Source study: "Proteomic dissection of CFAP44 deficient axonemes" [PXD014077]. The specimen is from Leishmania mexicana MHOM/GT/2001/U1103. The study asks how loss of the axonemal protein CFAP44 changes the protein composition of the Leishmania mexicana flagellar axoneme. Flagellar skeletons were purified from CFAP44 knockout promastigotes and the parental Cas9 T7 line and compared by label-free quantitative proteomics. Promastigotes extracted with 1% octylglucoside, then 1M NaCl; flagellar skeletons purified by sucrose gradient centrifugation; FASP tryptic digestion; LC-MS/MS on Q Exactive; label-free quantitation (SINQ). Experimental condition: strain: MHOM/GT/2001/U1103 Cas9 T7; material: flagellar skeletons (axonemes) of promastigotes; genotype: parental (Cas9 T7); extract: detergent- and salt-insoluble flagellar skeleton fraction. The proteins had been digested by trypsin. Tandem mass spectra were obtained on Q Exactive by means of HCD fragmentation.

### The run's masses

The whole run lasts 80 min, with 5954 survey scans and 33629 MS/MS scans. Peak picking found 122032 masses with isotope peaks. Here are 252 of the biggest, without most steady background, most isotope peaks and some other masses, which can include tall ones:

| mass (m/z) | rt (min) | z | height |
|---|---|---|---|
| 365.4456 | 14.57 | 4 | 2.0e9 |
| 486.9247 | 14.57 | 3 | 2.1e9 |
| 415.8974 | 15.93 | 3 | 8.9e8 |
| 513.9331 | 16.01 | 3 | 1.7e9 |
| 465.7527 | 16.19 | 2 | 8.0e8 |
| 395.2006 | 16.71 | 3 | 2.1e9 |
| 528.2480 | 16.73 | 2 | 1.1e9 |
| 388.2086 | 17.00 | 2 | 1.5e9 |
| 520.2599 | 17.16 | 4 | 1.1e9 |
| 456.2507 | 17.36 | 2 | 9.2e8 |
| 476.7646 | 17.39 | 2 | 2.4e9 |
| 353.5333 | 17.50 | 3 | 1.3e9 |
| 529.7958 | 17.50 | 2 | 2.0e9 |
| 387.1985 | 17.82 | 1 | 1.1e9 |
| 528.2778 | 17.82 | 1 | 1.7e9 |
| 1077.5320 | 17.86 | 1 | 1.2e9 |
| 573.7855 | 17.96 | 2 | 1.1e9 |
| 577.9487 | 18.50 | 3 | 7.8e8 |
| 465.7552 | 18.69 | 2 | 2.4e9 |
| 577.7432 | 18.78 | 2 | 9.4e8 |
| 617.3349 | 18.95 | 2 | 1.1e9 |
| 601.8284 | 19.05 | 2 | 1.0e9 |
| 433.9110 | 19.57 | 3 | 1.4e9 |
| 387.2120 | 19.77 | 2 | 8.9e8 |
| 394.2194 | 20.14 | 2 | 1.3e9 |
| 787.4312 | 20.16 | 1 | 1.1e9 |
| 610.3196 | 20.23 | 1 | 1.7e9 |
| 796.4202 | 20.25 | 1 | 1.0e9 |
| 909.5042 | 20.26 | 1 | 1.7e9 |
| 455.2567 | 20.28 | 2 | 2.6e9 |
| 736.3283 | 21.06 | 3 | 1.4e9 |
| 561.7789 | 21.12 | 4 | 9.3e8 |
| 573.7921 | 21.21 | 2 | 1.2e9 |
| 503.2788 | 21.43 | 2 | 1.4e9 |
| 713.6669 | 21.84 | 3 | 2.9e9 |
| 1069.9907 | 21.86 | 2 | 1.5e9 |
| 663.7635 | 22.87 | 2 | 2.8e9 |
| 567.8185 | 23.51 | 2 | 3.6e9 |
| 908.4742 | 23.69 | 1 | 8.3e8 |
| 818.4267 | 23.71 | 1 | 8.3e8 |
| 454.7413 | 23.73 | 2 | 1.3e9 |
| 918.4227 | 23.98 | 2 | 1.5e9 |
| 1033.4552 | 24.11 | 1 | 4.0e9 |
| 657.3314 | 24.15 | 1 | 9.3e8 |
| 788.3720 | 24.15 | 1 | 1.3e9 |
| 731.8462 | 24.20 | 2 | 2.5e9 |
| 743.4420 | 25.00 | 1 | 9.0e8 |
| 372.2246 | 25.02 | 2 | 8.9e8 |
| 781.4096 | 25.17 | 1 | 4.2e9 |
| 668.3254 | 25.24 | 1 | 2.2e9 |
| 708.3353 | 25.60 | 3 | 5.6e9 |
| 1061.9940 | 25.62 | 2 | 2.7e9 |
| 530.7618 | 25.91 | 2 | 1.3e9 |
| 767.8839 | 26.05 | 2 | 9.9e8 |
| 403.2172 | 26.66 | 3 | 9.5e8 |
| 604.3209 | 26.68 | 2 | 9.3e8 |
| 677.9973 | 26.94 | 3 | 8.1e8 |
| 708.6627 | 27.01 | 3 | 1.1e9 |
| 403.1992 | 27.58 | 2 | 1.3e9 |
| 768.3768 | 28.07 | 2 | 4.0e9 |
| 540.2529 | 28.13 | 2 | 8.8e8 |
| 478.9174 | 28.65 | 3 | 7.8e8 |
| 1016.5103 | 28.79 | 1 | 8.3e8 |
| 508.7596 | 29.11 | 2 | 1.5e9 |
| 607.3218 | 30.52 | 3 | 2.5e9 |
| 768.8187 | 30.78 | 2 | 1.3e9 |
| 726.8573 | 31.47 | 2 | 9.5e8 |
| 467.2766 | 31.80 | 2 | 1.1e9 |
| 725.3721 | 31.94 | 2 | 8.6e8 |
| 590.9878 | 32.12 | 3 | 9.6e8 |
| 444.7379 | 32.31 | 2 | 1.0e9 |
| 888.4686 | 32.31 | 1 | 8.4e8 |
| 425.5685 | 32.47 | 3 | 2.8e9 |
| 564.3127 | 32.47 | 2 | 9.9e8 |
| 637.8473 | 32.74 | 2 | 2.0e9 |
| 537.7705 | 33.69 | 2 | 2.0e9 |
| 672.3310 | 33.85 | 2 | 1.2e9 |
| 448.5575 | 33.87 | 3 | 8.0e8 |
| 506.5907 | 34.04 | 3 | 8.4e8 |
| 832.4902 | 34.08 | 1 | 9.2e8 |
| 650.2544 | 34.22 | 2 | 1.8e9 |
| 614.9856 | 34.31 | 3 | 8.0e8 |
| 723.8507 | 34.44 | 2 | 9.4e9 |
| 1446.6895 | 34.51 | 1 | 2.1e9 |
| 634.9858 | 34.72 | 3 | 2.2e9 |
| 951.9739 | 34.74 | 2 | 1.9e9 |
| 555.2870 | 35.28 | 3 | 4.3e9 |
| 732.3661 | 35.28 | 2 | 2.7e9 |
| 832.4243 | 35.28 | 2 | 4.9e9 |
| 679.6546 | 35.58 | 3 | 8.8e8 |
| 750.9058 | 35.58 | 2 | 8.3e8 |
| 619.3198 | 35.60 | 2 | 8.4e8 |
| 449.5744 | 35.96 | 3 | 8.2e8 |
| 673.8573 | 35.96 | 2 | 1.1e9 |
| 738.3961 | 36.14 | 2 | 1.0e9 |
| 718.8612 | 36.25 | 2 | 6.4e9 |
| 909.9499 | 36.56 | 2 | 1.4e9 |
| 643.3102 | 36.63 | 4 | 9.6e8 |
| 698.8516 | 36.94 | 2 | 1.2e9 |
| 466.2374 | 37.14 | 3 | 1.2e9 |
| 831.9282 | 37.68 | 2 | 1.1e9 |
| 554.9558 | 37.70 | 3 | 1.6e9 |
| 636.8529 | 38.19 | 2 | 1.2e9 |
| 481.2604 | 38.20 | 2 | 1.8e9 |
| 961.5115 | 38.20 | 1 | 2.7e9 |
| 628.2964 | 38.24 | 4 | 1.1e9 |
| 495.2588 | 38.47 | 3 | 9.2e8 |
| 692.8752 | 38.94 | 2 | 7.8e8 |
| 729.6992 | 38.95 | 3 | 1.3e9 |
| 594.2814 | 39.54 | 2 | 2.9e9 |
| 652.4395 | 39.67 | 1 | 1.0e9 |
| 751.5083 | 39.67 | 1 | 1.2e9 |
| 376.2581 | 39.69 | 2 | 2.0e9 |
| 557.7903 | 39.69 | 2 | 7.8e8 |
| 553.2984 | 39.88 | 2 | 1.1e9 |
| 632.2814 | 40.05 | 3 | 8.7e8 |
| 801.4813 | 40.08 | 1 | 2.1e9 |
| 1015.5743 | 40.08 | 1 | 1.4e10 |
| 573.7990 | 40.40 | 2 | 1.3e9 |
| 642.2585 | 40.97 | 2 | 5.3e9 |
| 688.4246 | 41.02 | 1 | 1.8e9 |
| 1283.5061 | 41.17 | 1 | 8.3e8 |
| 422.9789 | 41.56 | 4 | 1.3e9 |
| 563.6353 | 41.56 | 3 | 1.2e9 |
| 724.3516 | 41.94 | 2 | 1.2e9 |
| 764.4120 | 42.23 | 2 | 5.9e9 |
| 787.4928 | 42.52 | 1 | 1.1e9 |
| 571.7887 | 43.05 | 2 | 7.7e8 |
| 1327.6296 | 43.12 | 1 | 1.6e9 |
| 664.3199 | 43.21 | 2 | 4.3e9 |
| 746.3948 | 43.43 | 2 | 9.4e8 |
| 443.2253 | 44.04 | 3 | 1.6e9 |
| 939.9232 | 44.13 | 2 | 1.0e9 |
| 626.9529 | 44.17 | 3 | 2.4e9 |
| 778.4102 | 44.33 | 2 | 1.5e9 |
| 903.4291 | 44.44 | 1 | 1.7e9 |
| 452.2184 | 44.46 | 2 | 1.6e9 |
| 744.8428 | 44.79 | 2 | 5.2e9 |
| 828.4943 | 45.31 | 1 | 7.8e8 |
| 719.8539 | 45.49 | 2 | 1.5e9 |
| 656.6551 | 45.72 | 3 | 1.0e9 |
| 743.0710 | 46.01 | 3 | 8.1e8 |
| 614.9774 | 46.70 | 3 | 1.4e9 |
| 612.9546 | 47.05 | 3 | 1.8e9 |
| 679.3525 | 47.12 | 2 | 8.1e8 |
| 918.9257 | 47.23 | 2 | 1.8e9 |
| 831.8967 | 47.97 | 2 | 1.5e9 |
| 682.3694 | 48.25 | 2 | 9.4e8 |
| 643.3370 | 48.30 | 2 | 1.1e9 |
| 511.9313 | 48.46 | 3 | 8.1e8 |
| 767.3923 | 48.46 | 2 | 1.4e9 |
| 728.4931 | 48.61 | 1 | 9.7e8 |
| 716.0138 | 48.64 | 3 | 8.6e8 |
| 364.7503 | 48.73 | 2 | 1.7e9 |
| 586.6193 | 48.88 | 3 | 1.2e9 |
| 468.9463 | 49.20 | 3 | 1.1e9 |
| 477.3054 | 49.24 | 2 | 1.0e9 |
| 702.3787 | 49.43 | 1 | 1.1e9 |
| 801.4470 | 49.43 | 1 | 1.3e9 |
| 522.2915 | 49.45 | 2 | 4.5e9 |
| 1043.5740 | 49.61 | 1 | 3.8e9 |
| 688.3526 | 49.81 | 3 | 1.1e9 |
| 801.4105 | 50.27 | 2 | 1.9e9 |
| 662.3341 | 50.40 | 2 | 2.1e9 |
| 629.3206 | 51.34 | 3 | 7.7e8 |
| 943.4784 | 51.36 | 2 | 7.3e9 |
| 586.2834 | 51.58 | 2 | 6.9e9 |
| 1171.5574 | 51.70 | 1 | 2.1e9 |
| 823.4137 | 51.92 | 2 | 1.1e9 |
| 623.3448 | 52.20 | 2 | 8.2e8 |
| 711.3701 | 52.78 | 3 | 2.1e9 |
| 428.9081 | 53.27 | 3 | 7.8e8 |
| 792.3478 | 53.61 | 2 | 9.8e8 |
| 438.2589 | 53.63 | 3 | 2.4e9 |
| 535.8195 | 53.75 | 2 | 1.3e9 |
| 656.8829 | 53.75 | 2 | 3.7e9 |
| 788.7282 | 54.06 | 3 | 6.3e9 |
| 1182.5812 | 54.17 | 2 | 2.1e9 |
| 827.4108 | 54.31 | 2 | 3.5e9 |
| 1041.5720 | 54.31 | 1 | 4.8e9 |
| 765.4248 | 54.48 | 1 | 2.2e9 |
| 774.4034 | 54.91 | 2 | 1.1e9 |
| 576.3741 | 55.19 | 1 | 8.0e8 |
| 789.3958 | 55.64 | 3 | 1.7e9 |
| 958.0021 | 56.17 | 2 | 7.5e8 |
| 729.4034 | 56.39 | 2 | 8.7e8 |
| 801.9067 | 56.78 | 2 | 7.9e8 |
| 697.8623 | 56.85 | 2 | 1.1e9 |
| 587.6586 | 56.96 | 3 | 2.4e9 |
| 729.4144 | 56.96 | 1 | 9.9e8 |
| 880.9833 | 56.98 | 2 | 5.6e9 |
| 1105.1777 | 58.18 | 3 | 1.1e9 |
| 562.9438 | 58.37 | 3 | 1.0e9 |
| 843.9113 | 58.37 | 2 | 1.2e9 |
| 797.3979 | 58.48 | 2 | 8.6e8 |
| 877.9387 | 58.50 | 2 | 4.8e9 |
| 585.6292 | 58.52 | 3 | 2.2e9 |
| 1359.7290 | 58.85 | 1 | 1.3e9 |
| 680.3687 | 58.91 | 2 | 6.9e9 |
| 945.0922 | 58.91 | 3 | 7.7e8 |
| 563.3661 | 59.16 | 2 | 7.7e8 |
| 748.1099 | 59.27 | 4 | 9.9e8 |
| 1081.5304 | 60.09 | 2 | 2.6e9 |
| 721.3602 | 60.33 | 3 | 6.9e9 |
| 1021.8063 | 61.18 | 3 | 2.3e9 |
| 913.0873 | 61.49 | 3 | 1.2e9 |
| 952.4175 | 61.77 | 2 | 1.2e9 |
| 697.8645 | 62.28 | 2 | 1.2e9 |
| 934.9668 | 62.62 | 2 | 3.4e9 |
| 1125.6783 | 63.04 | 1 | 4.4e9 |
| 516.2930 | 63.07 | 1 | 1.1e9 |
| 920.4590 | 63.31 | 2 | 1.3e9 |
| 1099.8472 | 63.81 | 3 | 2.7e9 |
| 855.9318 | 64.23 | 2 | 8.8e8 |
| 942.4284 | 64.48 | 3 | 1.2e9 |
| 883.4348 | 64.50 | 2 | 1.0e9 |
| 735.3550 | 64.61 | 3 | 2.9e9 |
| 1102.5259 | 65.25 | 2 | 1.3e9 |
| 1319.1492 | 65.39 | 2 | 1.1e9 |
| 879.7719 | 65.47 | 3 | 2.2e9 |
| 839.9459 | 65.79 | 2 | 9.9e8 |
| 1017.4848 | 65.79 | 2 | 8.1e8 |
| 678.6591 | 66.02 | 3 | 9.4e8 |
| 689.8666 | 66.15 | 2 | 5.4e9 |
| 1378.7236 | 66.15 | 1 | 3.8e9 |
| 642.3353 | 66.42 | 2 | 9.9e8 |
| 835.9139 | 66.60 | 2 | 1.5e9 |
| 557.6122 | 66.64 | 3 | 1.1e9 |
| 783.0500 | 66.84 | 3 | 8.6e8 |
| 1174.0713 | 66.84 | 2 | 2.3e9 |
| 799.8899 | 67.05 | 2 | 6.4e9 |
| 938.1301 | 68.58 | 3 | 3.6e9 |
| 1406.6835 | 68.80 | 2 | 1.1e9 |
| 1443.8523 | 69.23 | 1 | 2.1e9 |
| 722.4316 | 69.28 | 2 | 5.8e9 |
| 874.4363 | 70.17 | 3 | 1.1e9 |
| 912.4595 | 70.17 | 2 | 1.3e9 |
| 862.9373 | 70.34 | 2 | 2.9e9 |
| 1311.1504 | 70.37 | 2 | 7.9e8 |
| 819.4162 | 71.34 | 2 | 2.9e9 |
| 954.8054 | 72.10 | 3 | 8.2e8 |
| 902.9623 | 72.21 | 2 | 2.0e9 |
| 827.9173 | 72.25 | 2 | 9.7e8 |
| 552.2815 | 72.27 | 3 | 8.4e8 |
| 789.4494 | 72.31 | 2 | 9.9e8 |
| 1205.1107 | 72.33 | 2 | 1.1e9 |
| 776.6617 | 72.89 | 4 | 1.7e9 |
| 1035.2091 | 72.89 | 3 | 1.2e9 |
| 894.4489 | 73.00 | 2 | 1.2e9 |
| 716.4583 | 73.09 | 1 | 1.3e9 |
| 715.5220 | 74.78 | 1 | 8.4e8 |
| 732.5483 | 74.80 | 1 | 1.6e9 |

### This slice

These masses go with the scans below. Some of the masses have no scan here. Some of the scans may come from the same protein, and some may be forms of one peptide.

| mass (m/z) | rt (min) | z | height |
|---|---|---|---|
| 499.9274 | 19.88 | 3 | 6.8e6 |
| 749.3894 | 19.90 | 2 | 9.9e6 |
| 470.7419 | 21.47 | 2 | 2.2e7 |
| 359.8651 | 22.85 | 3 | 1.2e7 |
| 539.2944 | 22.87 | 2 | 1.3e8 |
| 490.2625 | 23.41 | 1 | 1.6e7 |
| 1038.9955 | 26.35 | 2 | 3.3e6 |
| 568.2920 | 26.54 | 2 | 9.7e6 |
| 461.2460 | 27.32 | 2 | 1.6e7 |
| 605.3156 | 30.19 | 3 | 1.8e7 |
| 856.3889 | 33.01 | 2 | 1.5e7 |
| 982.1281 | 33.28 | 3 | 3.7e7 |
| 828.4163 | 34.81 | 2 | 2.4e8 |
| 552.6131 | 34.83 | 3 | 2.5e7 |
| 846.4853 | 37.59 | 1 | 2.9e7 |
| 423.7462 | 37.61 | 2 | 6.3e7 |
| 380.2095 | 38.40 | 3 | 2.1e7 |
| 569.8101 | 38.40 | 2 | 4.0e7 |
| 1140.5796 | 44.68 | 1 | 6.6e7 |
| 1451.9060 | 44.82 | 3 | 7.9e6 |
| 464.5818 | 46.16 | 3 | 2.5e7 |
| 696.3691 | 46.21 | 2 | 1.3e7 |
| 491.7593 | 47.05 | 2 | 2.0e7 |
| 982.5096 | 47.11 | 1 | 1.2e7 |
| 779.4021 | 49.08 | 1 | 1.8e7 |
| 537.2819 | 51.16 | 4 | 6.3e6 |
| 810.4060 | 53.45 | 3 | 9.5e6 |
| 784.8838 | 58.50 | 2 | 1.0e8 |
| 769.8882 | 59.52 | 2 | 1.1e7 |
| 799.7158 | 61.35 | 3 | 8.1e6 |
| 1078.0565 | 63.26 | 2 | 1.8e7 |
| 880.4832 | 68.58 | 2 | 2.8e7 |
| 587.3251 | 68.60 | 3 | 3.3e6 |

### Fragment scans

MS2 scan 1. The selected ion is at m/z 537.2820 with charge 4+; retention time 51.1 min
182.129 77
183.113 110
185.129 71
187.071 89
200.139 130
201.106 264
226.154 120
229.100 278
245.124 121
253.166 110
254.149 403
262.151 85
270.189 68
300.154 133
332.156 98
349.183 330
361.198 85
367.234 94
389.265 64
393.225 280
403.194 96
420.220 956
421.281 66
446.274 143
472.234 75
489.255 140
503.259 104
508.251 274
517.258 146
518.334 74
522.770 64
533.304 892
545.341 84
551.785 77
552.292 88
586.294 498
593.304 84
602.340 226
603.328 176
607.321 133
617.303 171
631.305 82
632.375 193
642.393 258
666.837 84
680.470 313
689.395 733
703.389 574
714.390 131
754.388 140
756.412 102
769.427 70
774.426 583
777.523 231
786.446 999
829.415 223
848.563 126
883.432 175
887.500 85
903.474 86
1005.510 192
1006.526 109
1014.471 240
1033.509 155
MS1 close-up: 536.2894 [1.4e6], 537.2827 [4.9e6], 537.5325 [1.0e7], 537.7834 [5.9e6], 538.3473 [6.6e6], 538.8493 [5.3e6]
Candidates, best first:
1. LRGGSDKDGFPMVPGVLASSR (0.99)
Peak labels: 786.446: y8, 420.220: y4, 533.304: y5, 689.395: y7, 586.294: b6, 254.149: internal-VPG, 349.183: y3, 229.100: internal-PM, 508.251: b10-H2O 2+, 201.106: internal-PM-CO, 829.415: b8, 632.375: y6, 1005.510: a10, 1033.509: b10, 517.258: b10 2+, 714.390: b7, 245.124: y2-NH3, 253.166: b2-NH3, 332.156: y3-NH3, 403.194: y4-NH3, 367.234: internal-PGVL, 262.151: y2, 631.305: b12 2+, 185.129: internal-LA, 769.427: y8-NH3, 270.189: b2

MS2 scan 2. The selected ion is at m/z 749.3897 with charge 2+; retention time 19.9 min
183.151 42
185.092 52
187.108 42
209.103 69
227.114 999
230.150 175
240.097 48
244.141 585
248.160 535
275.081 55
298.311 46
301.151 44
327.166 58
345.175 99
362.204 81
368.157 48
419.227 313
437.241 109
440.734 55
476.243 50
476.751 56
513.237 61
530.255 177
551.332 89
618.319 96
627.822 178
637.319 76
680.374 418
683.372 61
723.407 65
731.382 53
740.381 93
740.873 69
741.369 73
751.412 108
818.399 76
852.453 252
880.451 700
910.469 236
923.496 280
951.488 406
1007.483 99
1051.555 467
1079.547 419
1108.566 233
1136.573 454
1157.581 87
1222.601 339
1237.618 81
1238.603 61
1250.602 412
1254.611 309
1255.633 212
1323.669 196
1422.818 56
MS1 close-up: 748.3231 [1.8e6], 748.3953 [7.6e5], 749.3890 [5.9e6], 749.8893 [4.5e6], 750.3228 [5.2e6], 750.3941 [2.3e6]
Candidates, best first:
1. SRPPLEAEAQGNTK (0.99)
Peak labels: 227.114: b2-NH3, 880.451: b8, 244.141: b2, 248.160: y2, 1051.555: a10, 1136.573: b11, 1079.547: b10, 680.374: b6, 1250.602: b12, 951.488: b9, 419.227: y4, 923.496: a9, 852.453: a8, 627.822: y12 2+, 530.255: y5-NH3, 230.150: y2-H2O, 437.241: internal-PPLE, 751.412: b7, 345.175: y3-NH3, 618.319: y6, 740.381: prec-H2O 2+, 551.332: b5, 1157.581: y11, 362.204: y3, 1237.618: y12-NH3, 637.319: internal-PPLEAE, 818.399: y8, 741.369: prec-NH3 2+ isotope, 740.873: prec-NH3 2+, 440.734: b8 2+, 476.243: b9 2+

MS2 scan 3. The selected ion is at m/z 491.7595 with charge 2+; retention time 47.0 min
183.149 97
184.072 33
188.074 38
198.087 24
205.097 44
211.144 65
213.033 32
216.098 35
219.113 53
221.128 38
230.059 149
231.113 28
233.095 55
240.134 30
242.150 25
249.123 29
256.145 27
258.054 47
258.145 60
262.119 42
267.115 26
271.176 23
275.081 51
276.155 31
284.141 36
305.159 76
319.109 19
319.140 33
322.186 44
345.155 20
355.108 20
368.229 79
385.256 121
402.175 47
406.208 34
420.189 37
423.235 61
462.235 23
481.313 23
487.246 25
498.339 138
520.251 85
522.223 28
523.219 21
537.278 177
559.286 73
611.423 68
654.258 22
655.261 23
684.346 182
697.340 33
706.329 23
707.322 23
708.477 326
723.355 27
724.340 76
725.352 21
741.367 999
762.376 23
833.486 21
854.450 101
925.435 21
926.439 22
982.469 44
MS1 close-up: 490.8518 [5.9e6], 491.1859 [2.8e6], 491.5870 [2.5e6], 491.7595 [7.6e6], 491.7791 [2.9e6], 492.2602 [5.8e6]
Candidates, best first:
1. GAIGFNTFR (0.99)
Peak labels: 741.367: y6, 684.346: y5, 537.278: y4, 854.450: y7, 520.251: y4-NH3, 305.159: y2-NH3, 724.340: y6-NH3, 423.235: y3, 322.186: y2, 205.097: internal-GF, 262.119: internal-FN, 221.128: internal-TF-CO, 420.189: internal-GFNT, 216.098: internal-NT, 406.208: y3-NH3, 319.140: internal-GFN, 249.123: internal-TF, 231.113: internal-TF-H2O, 723.355: y6-H2O, 242.150: b3, 198.087: internal-NT-H2O
Further peaks fit a co-eluting peptide: C[Carbamidomethyl]NPILPLR (2+, m/z 491.78): 275.081: b2, 385.256: y3, 498.339: y4, 611.423: y5, 708.477: y6

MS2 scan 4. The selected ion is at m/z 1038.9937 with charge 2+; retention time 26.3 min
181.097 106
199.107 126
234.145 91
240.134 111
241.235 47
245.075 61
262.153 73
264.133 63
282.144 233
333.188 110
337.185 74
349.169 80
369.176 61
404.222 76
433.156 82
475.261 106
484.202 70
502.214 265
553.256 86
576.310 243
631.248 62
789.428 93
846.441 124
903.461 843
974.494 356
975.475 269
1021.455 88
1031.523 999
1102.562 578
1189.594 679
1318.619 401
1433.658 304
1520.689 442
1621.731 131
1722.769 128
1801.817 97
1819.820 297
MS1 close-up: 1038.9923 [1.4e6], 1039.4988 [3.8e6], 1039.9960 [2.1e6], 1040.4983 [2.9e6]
Candidates, best first:
1. GTVPTTSDESAGAGGGGVTAAASR (0.99)
Peak labels: 1031.523: y13, 903.461: y11, 1189.594: y15, 1102.562: y14, 1520.689: y18, 1318.619: y16, 974.494: y12, 1433.658: y17, 1819.820: y21, 502.214: internal-PTTSD, 576.310: y6, 1621.731: y19, 1722.769: y20, 199.107: internal-PT, 846.441: y10, 240.134: b3-H2O, 333.188: y3, 181.097: internal-PT-H2O, 475.261: y5, 1801.817: y21-H2O, 789.428: y9, 433.156: internal-TSDE, 404.222: y4, 337.185: b4-H2O, 262.153: y2, 245.075: internal-DE

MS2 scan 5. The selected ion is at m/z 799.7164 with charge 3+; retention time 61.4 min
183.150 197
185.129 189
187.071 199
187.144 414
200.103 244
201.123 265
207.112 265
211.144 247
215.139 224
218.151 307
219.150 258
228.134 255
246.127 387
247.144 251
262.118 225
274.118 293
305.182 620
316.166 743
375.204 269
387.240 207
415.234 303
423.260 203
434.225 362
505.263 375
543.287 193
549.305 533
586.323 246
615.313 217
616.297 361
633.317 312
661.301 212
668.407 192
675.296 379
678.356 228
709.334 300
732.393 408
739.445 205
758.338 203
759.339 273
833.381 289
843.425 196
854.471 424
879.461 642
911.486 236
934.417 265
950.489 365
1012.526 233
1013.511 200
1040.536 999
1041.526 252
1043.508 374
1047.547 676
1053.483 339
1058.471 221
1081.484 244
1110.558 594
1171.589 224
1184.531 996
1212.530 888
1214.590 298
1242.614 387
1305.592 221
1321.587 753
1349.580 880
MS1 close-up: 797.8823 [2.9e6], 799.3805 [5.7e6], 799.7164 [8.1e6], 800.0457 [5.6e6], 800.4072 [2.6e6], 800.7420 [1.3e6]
Candidates, best first:
1. GSFNWADRFMHPAFVQAESAK via the M+1 peak (0.99)
Peak labels: 1184.531: a10, 1212.530: b10, 1349.580: b11, 1321.587: a11, 316.166: internal-PAF, 1047.547: y10, 879.461: y8, 305.182: y3, 732.393: y7, 675.296: b11 2+, 505.263: y5, 950.489: y9, 434.225: y4, 616.297: y6-NH3, 633.317: y6, 218.151: y2, 415.234: internal-PAFV, 274.118: b3-H2O, 759.339: b13 2+, 375.204: internal-FVQ, 934.417: b8, 201.123: y2-NH3, 1081.484: b9, 615.313: y6-H2O

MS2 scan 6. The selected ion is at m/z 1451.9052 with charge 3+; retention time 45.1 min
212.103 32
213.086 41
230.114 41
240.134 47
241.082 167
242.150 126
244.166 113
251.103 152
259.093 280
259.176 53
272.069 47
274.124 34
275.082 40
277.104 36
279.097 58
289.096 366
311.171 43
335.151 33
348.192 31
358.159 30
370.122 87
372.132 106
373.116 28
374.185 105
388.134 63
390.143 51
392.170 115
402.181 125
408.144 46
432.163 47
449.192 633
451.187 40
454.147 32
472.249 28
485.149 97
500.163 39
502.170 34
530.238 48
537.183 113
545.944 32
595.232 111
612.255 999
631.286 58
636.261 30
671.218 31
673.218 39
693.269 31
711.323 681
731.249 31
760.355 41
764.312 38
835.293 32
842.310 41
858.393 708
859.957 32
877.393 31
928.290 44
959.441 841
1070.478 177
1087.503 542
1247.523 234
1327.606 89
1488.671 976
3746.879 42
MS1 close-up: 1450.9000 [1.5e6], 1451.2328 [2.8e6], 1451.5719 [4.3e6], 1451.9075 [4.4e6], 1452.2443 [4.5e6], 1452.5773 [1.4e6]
Candidates, best first: none found

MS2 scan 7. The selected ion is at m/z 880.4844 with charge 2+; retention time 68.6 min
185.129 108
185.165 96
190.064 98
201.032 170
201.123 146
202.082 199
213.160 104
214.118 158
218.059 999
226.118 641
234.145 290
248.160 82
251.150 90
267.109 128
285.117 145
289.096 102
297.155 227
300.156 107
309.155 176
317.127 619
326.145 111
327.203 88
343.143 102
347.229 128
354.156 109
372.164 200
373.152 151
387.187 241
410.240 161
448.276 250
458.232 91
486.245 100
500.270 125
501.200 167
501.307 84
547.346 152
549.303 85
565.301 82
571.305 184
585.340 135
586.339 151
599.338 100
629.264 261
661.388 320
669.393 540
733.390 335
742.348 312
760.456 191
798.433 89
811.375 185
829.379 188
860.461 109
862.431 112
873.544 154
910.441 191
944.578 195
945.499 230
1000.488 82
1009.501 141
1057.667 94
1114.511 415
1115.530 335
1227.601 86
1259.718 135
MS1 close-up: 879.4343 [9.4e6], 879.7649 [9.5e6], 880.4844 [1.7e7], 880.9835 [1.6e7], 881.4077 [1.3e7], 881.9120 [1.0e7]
Candidates, best first:
1. GC[Carbamidomethyl]VLASDIALVNVTISK (0.99)
Peak labels: 218.059: b2, 317.127: b3, 661.388: y6, 234.145: y2, 448.276: y4, 387.187: internal-LASD, 944.578: y9, 760.456: y7, 873.544: y8, 547.346: y5, 1259.718: y12, 347.229: y3, 300.156: internal-DIA, 190.064: a2, 1057.667: y10, 327.203: internal-LVN
Further peaks fit a co-eluting peptide: AYHEQLSVADITNSVFEPAGM[Oxidation]LTK (3+, m/z 879.77): 248.160: y2, 372.164: b3, 565.301: y5, 629.264: b5, 733.390: y7, 742.348: b6, 829.379: b7, 862.431: y8, 1009.501: y9, 1114.511: b10, 1227.601: b11

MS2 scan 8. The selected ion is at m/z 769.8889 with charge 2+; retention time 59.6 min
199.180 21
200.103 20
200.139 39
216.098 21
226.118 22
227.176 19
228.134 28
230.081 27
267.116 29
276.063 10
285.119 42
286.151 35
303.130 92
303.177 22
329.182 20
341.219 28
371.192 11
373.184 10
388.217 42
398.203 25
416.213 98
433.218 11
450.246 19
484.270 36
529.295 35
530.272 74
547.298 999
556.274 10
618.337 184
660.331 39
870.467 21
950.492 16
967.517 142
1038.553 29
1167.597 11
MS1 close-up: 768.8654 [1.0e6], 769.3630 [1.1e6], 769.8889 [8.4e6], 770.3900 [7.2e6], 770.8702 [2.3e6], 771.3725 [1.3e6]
Candidates, best first:
1. AAGATEAPPIPAWMR (0.90)
Peak labels: 967.517: y8, 660.331: y5, 1038.553: y9, 870.467: y7, 200.103: b3, 950.492: y8-NH3, 1167.597: y10

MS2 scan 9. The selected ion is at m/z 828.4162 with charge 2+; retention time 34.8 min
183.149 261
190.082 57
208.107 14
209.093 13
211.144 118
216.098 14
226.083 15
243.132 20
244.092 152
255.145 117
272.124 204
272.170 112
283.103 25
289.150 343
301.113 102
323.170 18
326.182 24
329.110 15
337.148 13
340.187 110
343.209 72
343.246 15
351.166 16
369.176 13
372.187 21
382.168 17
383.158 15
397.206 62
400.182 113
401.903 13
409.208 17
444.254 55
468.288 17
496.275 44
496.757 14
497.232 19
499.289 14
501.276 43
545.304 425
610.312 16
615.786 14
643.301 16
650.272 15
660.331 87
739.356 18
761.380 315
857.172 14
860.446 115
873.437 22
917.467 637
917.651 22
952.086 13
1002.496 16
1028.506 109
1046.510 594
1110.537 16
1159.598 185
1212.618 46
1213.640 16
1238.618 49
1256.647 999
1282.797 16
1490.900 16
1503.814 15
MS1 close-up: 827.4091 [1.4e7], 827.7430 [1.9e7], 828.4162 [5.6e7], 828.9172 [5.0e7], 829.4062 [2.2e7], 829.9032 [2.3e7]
Candidates, best first:
1. VGDQPIEGVTDTTAPR (0.99)
Peak labels: 1256.647: y12, 917.467: y9, 1046.510: y10, 545.304: y5, 761.380: y7, 183.149: internal-PI-CO, 272.124: b3, 1159.598: y11, 244.092: internal-DQ, 211.144: internal-PI, 255.145: y2-NH3, 860.446: y8, 400.182: b4, 272.170: y2, 340.187: internal-PIE, 1028.506: y10-H2O, 301.113: internal-GDQ, 660.331: y6, 343.209: y3, 397.206: internal-PIEG, 444.254: y4, 496.275: internal-PIEGV, 326.182: y3-NH3, 372.187: a4, 243.132: internal-IE, 497.232: b5, 739.356: b7, 382.168: b4-H2O, 643.301: y6-NH3, 383.158: b4-NH3, 216.098: internal-DQ-CO

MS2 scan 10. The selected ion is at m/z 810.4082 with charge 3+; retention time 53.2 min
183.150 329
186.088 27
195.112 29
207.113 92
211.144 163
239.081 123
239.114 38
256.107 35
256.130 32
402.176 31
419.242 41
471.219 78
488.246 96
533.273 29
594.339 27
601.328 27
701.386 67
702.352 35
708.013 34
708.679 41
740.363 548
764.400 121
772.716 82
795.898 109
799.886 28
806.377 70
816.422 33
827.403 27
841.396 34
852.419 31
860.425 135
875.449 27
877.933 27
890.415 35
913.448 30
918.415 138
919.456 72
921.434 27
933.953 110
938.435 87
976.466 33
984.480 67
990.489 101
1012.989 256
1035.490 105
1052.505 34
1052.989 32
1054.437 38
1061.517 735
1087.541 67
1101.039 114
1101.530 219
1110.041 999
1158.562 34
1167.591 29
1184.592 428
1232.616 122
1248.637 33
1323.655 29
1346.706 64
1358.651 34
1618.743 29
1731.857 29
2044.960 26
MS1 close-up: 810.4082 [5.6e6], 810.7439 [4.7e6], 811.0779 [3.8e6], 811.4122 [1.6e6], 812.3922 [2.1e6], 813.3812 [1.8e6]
Candidates, best first:
1. LPPPGTFESYRPPPEYLPSER (0.99)
Peak labels: 1110.041: y19 2+, 1061.517: y18 2+, 740.363: y19 3+, 1184.592: y10, 183.150: a2, 1012.989: y17 2+, 1101.530: y19-NH3 2+, 211.144: b2, 860.425: y14 2+, 764.400: y6, 1101.039: y19-H2O 2+, 933.953: y15 2+, 795.898: y13 2+, 990.489: y8, 488.246: y4, 772.716: y20 3+, 471.219: y4-NH3, 984.480: y16 2+, 1087.541: y9, 1158.562: y20 2+, 1052.505: y18-H2O 2+, 708.013: y18 3+, 256.130: internal-PGT, 195.112: internal-PP, 601.328: y5

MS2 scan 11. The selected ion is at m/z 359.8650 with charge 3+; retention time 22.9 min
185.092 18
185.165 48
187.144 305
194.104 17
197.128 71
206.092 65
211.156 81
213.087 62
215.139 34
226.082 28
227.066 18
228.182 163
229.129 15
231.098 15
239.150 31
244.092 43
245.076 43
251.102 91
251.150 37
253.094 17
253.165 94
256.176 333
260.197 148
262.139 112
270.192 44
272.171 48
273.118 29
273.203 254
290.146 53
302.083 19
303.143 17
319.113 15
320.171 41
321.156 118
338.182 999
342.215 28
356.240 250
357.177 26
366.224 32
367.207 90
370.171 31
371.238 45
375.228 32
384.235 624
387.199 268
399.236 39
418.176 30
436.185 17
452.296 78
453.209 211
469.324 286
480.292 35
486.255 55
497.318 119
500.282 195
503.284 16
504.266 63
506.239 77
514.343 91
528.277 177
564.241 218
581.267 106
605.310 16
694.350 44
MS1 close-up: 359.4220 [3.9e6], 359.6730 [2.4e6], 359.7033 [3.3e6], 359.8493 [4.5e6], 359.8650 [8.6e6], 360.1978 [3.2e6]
Candidates, best first:
1. RVQLQDYR (0.99)
Peak labels: 338.182: y2, 384.235: b3, 256.176: b2, 469.324: a4, 356.240: a3, 564.241: y4-NH3, 453.209: y3, 228.182: a2, 497.318: b4, 321.156: y2-NH3, 581.267: y4, 367.207: b3-NH3, 694.350: y5, 244.092: internal-QD, 320.171: y2-H2O, 480.292: b4-NH3, 366.224: b3-H2O, 239.150: b2-NH3, 357.177: internal-LQD, 436.185: y3-NH3

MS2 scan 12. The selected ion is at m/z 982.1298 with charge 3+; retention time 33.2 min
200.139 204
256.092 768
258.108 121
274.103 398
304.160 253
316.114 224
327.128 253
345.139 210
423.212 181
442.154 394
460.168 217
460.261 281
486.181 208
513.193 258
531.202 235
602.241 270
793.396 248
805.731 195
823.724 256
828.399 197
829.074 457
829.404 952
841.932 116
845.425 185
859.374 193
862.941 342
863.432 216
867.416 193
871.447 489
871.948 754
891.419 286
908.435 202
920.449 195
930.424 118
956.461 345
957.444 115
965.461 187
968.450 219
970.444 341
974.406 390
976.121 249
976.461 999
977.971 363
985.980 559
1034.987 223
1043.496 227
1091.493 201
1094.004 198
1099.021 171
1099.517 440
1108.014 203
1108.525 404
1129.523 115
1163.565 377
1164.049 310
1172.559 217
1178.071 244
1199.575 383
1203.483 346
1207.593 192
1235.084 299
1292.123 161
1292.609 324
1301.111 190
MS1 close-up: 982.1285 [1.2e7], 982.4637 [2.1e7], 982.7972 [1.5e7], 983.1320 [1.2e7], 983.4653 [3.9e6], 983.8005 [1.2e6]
Candidates, best first: none found

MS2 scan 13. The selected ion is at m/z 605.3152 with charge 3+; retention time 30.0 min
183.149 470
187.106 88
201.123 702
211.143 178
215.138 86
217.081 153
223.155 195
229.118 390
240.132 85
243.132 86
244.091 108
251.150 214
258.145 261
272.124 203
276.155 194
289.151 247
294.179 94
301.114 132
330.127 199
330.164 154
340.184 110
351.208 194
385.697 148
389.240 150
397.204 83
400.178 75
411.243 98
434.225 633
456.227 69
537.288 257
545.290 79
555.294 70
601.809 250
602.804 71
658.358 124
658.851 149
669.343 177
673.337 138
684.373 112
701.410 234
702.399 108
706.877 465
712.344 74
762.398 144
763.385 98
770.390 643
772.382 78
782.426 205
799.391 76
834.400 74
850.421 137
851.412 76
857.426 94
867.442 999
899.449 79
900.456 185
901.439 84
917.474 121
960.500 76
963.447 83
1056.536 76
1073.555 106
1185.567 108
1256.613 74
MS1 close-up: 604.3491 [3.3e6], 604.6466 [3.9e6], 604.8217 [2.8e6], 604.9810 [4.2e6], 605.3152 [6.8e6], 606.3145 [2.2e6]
Candidates, best first:
1. VGDQPIEGVTDTTAPRR via the M+2 peak (0.90)
Peak labels: 706.877: y13 2+, 258.145: internal-GVT, 537.288: y10 2+, 601.809: y11 2+, 701.410: y6, 272.124: b3, 351.208: y6 2+, 900.456: y8-NH3, 762.398: y14-NH3 2+, 301.114: internal-GDQ, 658.358: y12 2+, 917.474: y8, 684.373: y6-NH3, 340.184: internal-PIE, 1185.567: y11-NH3, 1073.555: y10, 411.243: y3-NH3, 240.132: internal-GVT-H2O, 1056.536: y10-NH3, 799.391: y7-NH3, 400.178: b4

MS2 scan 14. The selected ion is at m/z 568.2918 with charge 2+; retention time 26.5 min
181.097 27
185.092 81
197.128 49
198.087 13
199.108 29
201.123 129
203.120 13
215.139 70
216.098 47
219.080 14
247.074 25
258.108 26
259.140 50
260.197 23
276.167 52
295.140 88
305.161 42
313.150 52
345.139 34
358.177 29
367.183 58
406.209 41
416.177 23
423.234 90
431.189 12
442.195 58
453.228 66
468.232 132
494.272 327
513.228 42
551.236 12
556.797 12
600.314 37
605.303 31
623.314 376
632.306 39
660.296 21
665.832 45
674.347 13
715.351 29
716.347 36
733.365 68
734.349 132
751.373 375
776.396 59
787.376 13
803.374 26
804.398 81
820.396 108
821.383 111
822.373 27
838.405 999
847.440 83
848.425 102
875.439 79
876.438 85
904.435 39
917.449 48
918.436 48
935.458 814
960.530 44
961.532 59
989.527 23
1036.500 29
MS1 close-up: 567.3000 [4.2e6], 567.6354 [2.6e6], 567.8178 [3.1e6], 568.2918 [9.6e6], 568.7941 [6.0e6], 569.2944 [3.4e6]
Candidates, best first:
1. VTPSQEAFTR (0.99)
Peak labels: 838.405: y7, 935.458: y8, 623.314: y5, 751.373: y6, 494.272: y4, 734.349: y6-NH3, 468.232: y8 2+, 201.123: b2, 821.383: y7-NH3, 820.396: y7-H2O, 423.234: y3, 295.140: internal-PSQ-H2O, 185.092: internal-PS, 733.365: y6-H2O, 367.183: y6-H2O 2+, 442.195: internal-PSQE, 276.167: y2, 313.150: internal-PSQ, 259.140: y2-NH3, 917.449: y8-H2O, 918.436: y8-NH3, 216.098: internal-SQ, 513.228: internal-PSQEA, 406.209: y3-NH3, 345.139: internal-SQE, 605.303: y5-H2O, 199.108: internal-TP, 1036.500: y9, 181.097: internal-TP-H2O, 258.108: internal-QE, 416.177: internal-SQEA, 660.296: internal-PSQEAF, 198.087: internal-SQ-H2O

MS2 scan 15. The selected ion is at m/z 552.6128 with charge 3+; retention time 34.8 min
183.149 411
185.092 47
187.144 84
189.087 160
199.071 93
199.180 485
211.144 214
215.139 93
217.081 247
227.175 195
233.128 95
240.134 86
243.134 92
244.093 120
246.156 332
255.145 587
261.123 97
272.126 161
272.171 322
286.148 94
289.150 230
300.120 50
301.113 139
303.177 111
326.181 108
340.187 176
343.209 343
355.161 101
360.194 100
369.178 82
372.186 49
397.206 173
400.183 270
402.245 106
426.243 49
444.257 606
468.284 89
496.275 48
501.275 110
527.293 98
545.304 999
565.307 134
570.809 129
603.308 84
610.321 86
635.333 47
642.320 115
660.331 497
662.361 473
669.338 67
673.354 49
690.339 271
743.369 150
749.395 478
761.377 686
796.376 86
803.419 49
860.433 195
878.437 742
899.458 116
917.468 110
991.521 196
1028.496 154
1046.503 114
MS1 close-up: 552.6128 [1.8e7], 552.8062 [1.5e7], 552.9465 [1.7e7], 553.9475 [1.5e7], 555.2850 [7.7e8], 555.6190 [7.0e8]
The same neutral mass as scan 9, at another charge and at about the same time. Recurring here: scan 9's y2, y3, y4, y5, y6, y7, y9 and y10.
Candidates, best first:
1. VGDQPIEGVTDTTAPR (0.99)
Peak labels: 545.304: y5, 761.377: y7, 444.257: y4, 255.145: y2-NH3, 660.331: y6, 183.149: internal-PI-CO, 343.209: y3, 272.171: y2, 400.183: b4, 217.081: internal-TD, 211.144: internal-PI, 340.187: internal-PIE, 397.206: internal-PIEG, 272.126: b3, 189.087: internal-TD-CO, 1028.496: y10-H2O, 743.369: y7-H2O, 301.113: internal-GDQ, 244.093: internal-DQ, 899.458: y9-H2O, 642.320: y6-H2O, 1046.503: y10, 917.468: y9, 326.181: y3-NH3, 527.293: y5-H2O, 215.139: internal-IE-CO, 199.071: internal-TD-H2O, 243.134: internal-IE, 610.321: b6, 796.376: b8, 372.186: y7-H2O 2+, 426.243: y4-H2O, 496.275: internal-PIEGV

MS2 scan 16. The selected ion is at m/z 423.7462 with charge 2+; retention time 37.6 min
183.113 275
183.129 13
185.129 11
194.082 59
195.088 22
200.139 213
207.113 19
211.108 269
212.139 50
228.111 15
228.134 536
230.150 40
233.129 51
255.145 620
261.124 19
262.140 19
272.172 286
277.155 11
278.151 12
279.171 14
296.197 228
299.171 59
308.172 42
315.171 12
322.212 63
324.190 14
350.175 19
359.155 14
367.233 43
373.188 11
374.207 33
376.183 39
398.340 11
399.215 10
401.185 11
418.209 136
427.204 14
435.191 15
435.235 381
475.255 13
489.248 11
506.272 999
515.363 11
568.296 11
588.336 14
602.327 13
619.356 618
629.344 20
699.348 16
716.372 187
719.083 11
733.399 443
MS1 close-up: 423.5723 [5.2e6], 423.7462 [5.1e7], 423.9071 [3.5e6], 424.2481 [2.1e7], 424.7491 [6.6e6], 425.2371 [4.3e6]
Candidates, best first:
1. LNIAYPR (0.99)
Peak labels: 506.272: y4, 255.145: y2-NH3, 619.356: y5, 228.134: b2, 733.399: y6, 435.235: y3, 272.172: y2, 211.108: b2-NH3, 200.139: a2, 716.372: y6-NH3, 418.209: y3-NH3, 299.171: internal-NIA, 233.129: internal-YP-CO, 261.124: internal-YP, 324.190: b3-NH3, 602.327: y5-NH3, 185.129: internal-IA, 489.248: y4-NH3

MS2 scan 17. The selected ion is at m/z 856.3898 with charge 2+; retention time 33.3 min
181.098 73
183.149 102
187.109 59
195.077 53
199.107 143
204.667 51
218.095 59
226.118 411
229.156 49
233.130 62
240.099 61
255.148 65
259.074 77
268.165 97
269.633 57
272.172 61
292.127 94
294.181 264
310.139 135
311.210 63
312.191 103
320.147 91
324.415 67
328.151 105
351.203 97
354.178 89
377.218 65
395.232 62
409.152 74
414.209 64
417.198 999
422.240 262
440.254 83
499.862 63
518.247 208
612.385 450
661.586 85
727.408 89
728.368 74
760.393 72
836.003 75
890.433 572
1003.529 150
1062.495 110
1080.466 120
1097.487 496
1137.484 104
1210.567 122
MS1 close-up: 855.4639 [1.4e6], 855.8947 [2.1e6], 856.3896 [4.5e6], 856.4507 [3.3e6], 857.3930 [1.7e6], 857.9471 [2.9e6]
Candidates, best first: no confident match

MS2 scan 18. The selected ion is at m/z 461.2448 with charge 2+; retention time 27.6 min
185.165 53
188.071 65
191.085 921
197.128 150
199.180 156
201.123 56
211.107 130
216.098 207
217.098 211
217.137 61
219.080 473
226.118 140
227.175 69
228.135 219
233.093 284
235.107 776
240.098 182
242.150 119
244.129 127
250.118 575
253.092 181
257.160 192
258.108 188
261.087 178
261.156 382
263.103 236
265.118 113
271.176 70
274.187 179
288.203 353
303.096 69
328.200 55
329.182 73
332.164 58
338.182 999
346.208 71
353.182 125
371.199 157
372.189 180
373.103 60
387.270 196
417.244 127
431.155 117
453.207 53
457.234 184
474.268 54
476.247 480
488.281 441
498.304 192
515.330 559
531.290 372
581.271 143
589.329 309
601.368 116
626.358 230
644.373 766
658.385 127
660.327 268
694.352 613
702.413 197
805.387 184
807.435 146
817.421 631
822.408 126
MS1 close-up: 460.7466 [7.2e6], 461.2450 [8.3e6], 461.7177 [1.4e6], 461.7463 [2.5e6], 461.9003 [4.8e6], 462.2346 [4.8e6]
Compared with scan 11, the neutral mass is about 156.10 Da lighter. Recurring here: that scan's y2, y3, y4 and y5. Shifted by that mass: scan 11's b3 to 228.135 (b2 here).
Candidates, best first:
1. VQLQDYR (0.95)
Peak labels: 338.182: y2, 694.352: y5, 228.135: b2, 805.387: y6-NH3, 581.271: y4, 211.107: b2-NH3, 822.408: y6, 453.207: y3
Further peaks fit a co-eluting peptide: NYEQIVR (2+, m/z 461.24): 274.187: y2, 387.270: y3, 515.330: y4, 644.373: y5, 807.435: y6

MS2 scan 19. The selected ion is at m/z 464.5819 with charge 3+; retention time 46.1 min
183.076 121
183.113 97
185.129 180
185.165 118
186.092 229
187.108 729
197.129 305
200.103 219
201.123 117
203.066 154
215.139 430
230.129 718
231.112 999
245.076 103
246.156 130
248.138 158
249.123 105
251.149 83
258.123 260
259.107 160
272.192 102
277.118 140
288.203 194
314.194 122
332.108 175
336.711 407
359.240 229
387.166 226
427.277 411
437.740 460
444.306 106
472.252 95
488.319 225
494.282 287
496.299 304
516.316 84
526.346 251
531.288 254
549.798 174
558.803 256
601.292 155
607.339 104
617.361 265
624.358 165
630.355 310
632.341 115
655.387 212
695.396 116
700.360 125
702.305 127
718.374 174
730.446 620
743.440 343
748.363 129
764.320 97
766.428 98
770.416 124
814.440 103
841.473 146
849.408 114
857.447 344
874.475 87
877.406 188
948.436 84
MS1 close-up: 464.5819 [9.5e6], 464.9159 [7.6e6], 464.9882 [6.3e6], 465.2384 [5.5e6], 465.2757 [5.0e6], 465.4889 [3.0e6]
Candidates, best first:
1. QFEISDEVLRR (0.99)
Peak labels: 437.740: y7 2+, 427.277: y3-NH3, 336.711: y5 2+, 857.447: y7-NH3, 494.282: y8 2+, 258.123: b2-H2O, 558.803: y9 2+, 526.346: y4-NH3, 387.166: b3-H2O, 655.387: y5-NH3, 332.108: internal-SDE, 549.798: y9-H2O 2+, 259.107: b2-NH3, 248.138: a2, 702.305: b6-H2O, 770.416: y6-NH3, 314.194: y2-NH3, 632.341: y10 2+, 444.306: y3, 272.192: y4 2+, 874.475: y7, 948.436: b8
Further peaks fit a co-eluting peptide: DVLSRDEFEAAQHLAR (4+, m/z 464.99): 246.156: y2, 359.240: y3, 496.299: y4, 624.358: y5, 695.396: y6, 766.428: y7

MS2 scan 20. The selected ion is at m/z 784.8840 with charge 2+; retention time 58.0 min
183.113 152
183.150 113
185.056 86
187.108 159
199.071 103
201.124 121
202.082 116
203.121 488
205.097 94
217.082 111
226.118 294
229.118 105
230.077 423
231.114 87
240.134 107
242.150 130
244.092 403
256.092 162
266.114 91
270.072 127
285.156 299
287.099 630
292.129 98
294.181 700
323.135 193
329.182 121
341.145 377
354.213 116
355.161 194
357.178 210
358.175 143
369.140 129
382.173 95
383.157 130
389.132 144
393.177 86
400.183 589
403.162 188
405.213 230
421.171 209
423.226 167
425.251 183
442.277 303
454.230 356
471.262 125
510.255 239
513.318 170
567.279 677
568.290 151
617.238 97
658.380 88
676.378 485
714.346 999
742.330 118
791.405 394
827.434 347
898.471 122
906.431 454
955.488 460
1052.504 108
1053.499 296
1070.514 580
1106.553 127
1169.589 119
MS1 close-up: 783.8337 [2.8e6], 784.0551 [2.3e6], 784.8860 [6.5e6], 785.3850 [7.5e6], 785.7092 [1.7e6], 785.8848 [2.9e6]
Candidates, best first:
1. LGNDVDGAIFGSEFK (0.99)
Peak labels: 714.346: y6, 294.181: y2, 567.279: y5, 287.099: internal-GND, 400.183: b4, 1070.514: y10, 955.488: y9, 230.077: internal-ND, 244.092: internal-DGA, 827.434: y7, 285.156: b3, 1053.499: y10-NH3, 510.255: y4, 405.213: y3-H2O, 357.178: internal-DGAI, 421.171: internal-FGSE, 423.226: y3, 242.150: internal-GAI, 383.157: b4-NH3, 898.471: y8, 1169.589: y11, 742.330: b8, 202.082: internal-ND-CO, 217.082: internal-SE, 1052.504: y10-H2O, 199.071: internal-SE-H2O, 292.129: internal-FGS, 382.173: b4-H2O, 205.097: internal-FG

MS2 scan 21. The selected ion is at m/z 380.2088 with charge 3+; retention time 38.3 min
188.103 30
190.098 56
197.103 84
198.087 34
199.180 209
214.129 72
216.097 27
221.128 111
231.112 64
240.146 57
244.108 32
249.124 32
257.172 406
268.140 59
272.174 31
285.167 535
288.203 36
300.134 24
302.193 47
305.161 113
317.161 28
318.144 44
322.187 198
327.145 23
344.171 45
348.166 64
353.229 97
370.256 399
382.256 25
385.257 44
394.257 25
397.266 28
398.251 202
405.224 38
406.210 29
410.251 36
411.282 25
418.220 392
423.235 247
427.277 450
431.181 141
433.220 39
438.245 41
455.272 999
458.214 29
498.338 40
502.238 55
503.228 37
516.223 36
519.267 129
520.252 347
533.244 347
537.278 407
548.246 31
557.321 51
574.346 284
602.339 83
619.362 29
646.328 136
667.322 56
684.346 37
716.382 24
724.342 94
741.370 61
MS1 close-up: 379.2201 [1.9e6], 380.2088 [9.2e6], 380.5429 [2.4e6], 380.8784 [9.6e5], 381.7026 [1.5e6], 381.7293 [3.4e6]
Against scan 3, the neutral mass is about 156.10 Da heavier. Recurring here: that scan's y2, y3, y4, y5 and y6. Shifted by that mass: scan 3's b3 to 398.251 (b4 here).
Candidates, best first:
1. RGAIGFNTFR (0.99)
Peak labels: 455.272: b5, 285.167: b3, 427.277: a5, 537.278: y4, 257.172: a3, 370.256: a4, 520.252: y4-NH3, 574.346: a6, 423.235: y3, 398.251: b4, 322.187: y2, 519.267: y4-H2O, 305.161: y2-NH3, 221.128: internal-TF-CO, 724.342: y6-NH3, 197.103: b2-NH3, 602.339: b6, 214.129: b2, 231.112: internal-TF-H2O, 741.370: y6, 268.140: b3-NH3, 667.322: y5-NH3, 438.245: b5-NH3, 405.224: y3-H2O, 684.346: y5, 198.087: internal-NT-H2O, 249.124: internal-TF, 188.103: internal-NT-CO, 406.210: y3-NH3, 216.097: internal-NT, 716.382: b7

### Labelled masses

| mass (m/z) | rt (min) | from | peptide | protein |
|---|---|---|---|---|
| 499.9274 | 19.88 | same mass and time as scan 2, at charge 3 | SRPPLEAEAQGNTK | C2 domain-containing protein (E9AP70) |
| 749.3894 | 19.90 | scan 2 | SRPPLEAEAQGNTK | C2 domain-containing protein (E9AP70) |
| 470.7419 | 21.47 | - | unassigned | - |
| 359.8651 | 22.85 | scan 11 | RVQLQDYR | 40S ribosomal protein S6 (E9AVH4) |
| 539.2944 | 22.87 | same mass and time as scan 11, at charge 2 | RVQLQDYR | 40S ribosomal protein S6 (E9AVH4) |
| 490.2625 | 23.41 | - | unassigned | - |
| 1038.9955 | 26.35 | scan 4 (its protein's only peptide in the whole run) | GTVPTTSDESAGAGGGGVTAAASR | Uncharacterized protein (E9AQJ8) (rests on one peptide) |
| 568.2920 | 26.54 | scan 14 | VTPSQEAFTR | C2 domain-containing protein (E9AP70) |
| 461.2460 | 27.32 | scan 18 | VQLQDYR | 40S ribosomal protein S6 (E9AVH4) |
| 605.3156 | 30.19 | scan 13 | VGDQPIEGVTDTTAPRR via the M+2 peak | 40S ribosomal protein S6 (E9AVH4) |
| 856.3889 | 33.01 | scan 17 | unassigned | - |
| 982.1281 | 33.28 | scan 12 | unassigned | - |
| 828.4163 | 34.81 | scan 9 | VGDQPIEGVTDTTAPR | 40S ribosomal protein S6 (E9AVH4) |
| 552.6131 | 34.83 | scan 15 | VGDQPIEGVTDTTAPR | 40S ribosomal protein S6 (E9AVH4) |
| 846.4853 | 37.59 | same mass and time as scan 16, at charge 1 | LNIAYPR | 40S ribosomal protein S6 (E9AVH4) |
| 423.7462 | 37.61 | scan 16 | LNIAYPR | 40S ribosomal protein S6 (E9AVH4) |
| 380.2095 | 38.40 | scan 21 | RGAIGFNTFR | 40S ribosomal protein S6 (E9AVH4) |
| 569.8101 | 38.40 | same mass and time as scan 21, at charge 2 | RGAIGFNTFR | 40S ribosomal protein S6 (E9AVH4) |
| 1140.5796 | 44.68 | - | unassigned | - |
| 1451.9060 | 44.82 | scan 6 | unassigned | - |
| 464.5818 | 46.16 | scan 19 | QFEISDEVLRR | 40S ribosomal protein S6 (E9AVH4) |
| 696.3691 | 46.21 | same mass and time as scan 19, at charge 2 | QFEISDEVLRR | 40S ribosomal protein S6 (E9AVH4) |
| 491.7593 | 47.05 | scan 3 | GAIGFNTFR | 40S ribosomal protein S6 (E9AVH4) |
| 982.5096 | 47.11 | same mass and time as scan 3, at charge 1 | GAIGFNTFR | 40S ribosomal protein S6 (E9AVH4) |
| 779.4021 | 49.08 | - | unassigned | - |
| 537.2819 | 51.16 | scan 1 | LRGGSDKDGFPMVPGVLASSR | 40S ribosomal protein S6 (E9AVH4) |
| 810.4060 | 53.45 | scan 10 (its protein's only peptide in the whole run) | LPPPGTFESYRPPPEYLPSER | Ribosome biogenesis protein BOP1 homolog (E9ANI7) (rests on one peptide) |
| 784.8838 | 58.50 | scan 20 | LGNDVDGAIFGSEFK | 40S ribosomal protein S6 (E9AVH4) |
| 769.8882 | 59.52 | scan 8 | AAGATEAPPIPAWMR | 4-hydroxybenzoate polyprenyltransferase, mitochondrial (E9AZV1) |
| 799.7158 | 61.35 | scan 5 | GSFNWADRFMHPAFVQAESAK via the M+1 peak | 4-hydroxybenzoate polyprenyltransferase, mitochondrial (E9AZV1) |
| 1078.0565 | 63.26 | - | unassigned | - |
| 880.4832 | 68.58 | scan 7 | GC[Carbamidomethyl]VLASDIALVNVTISK | 40S ribosomal protein S6 (E9AVH4) |
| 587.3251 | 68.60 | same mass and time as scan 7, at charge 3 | GC[Carbamidomethyl]VLASDIALVNVTISK | 40S ribosomal protein S6 (E9AVH4) |

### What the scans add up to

- Scans 1, 3, 7, 9, 11, 13, 15, 16, 18, 19, 20 and 21: 11 peptides of 40S ribosomal protein S6 (LMXM_21_1780, E9AVH4). These scans cover residues 3-9, 15-47, 53-73, 80-89 and 102-135 of its 249 residues.
- Scans 2 and 14: 2 peptides of C2 domain-containing protein (LMXM_13_0460, E9AP70). These scans cover residues 211-224 and 409-418 of its 497 residues.
- Scans 5 and 8: 2 peptides of 4-hydroxybenzoate polyprenyltransferase, mitochondrial (LMXM_28_1320, E9AZV1). These scans cover residues 410-445 of its 489 residues.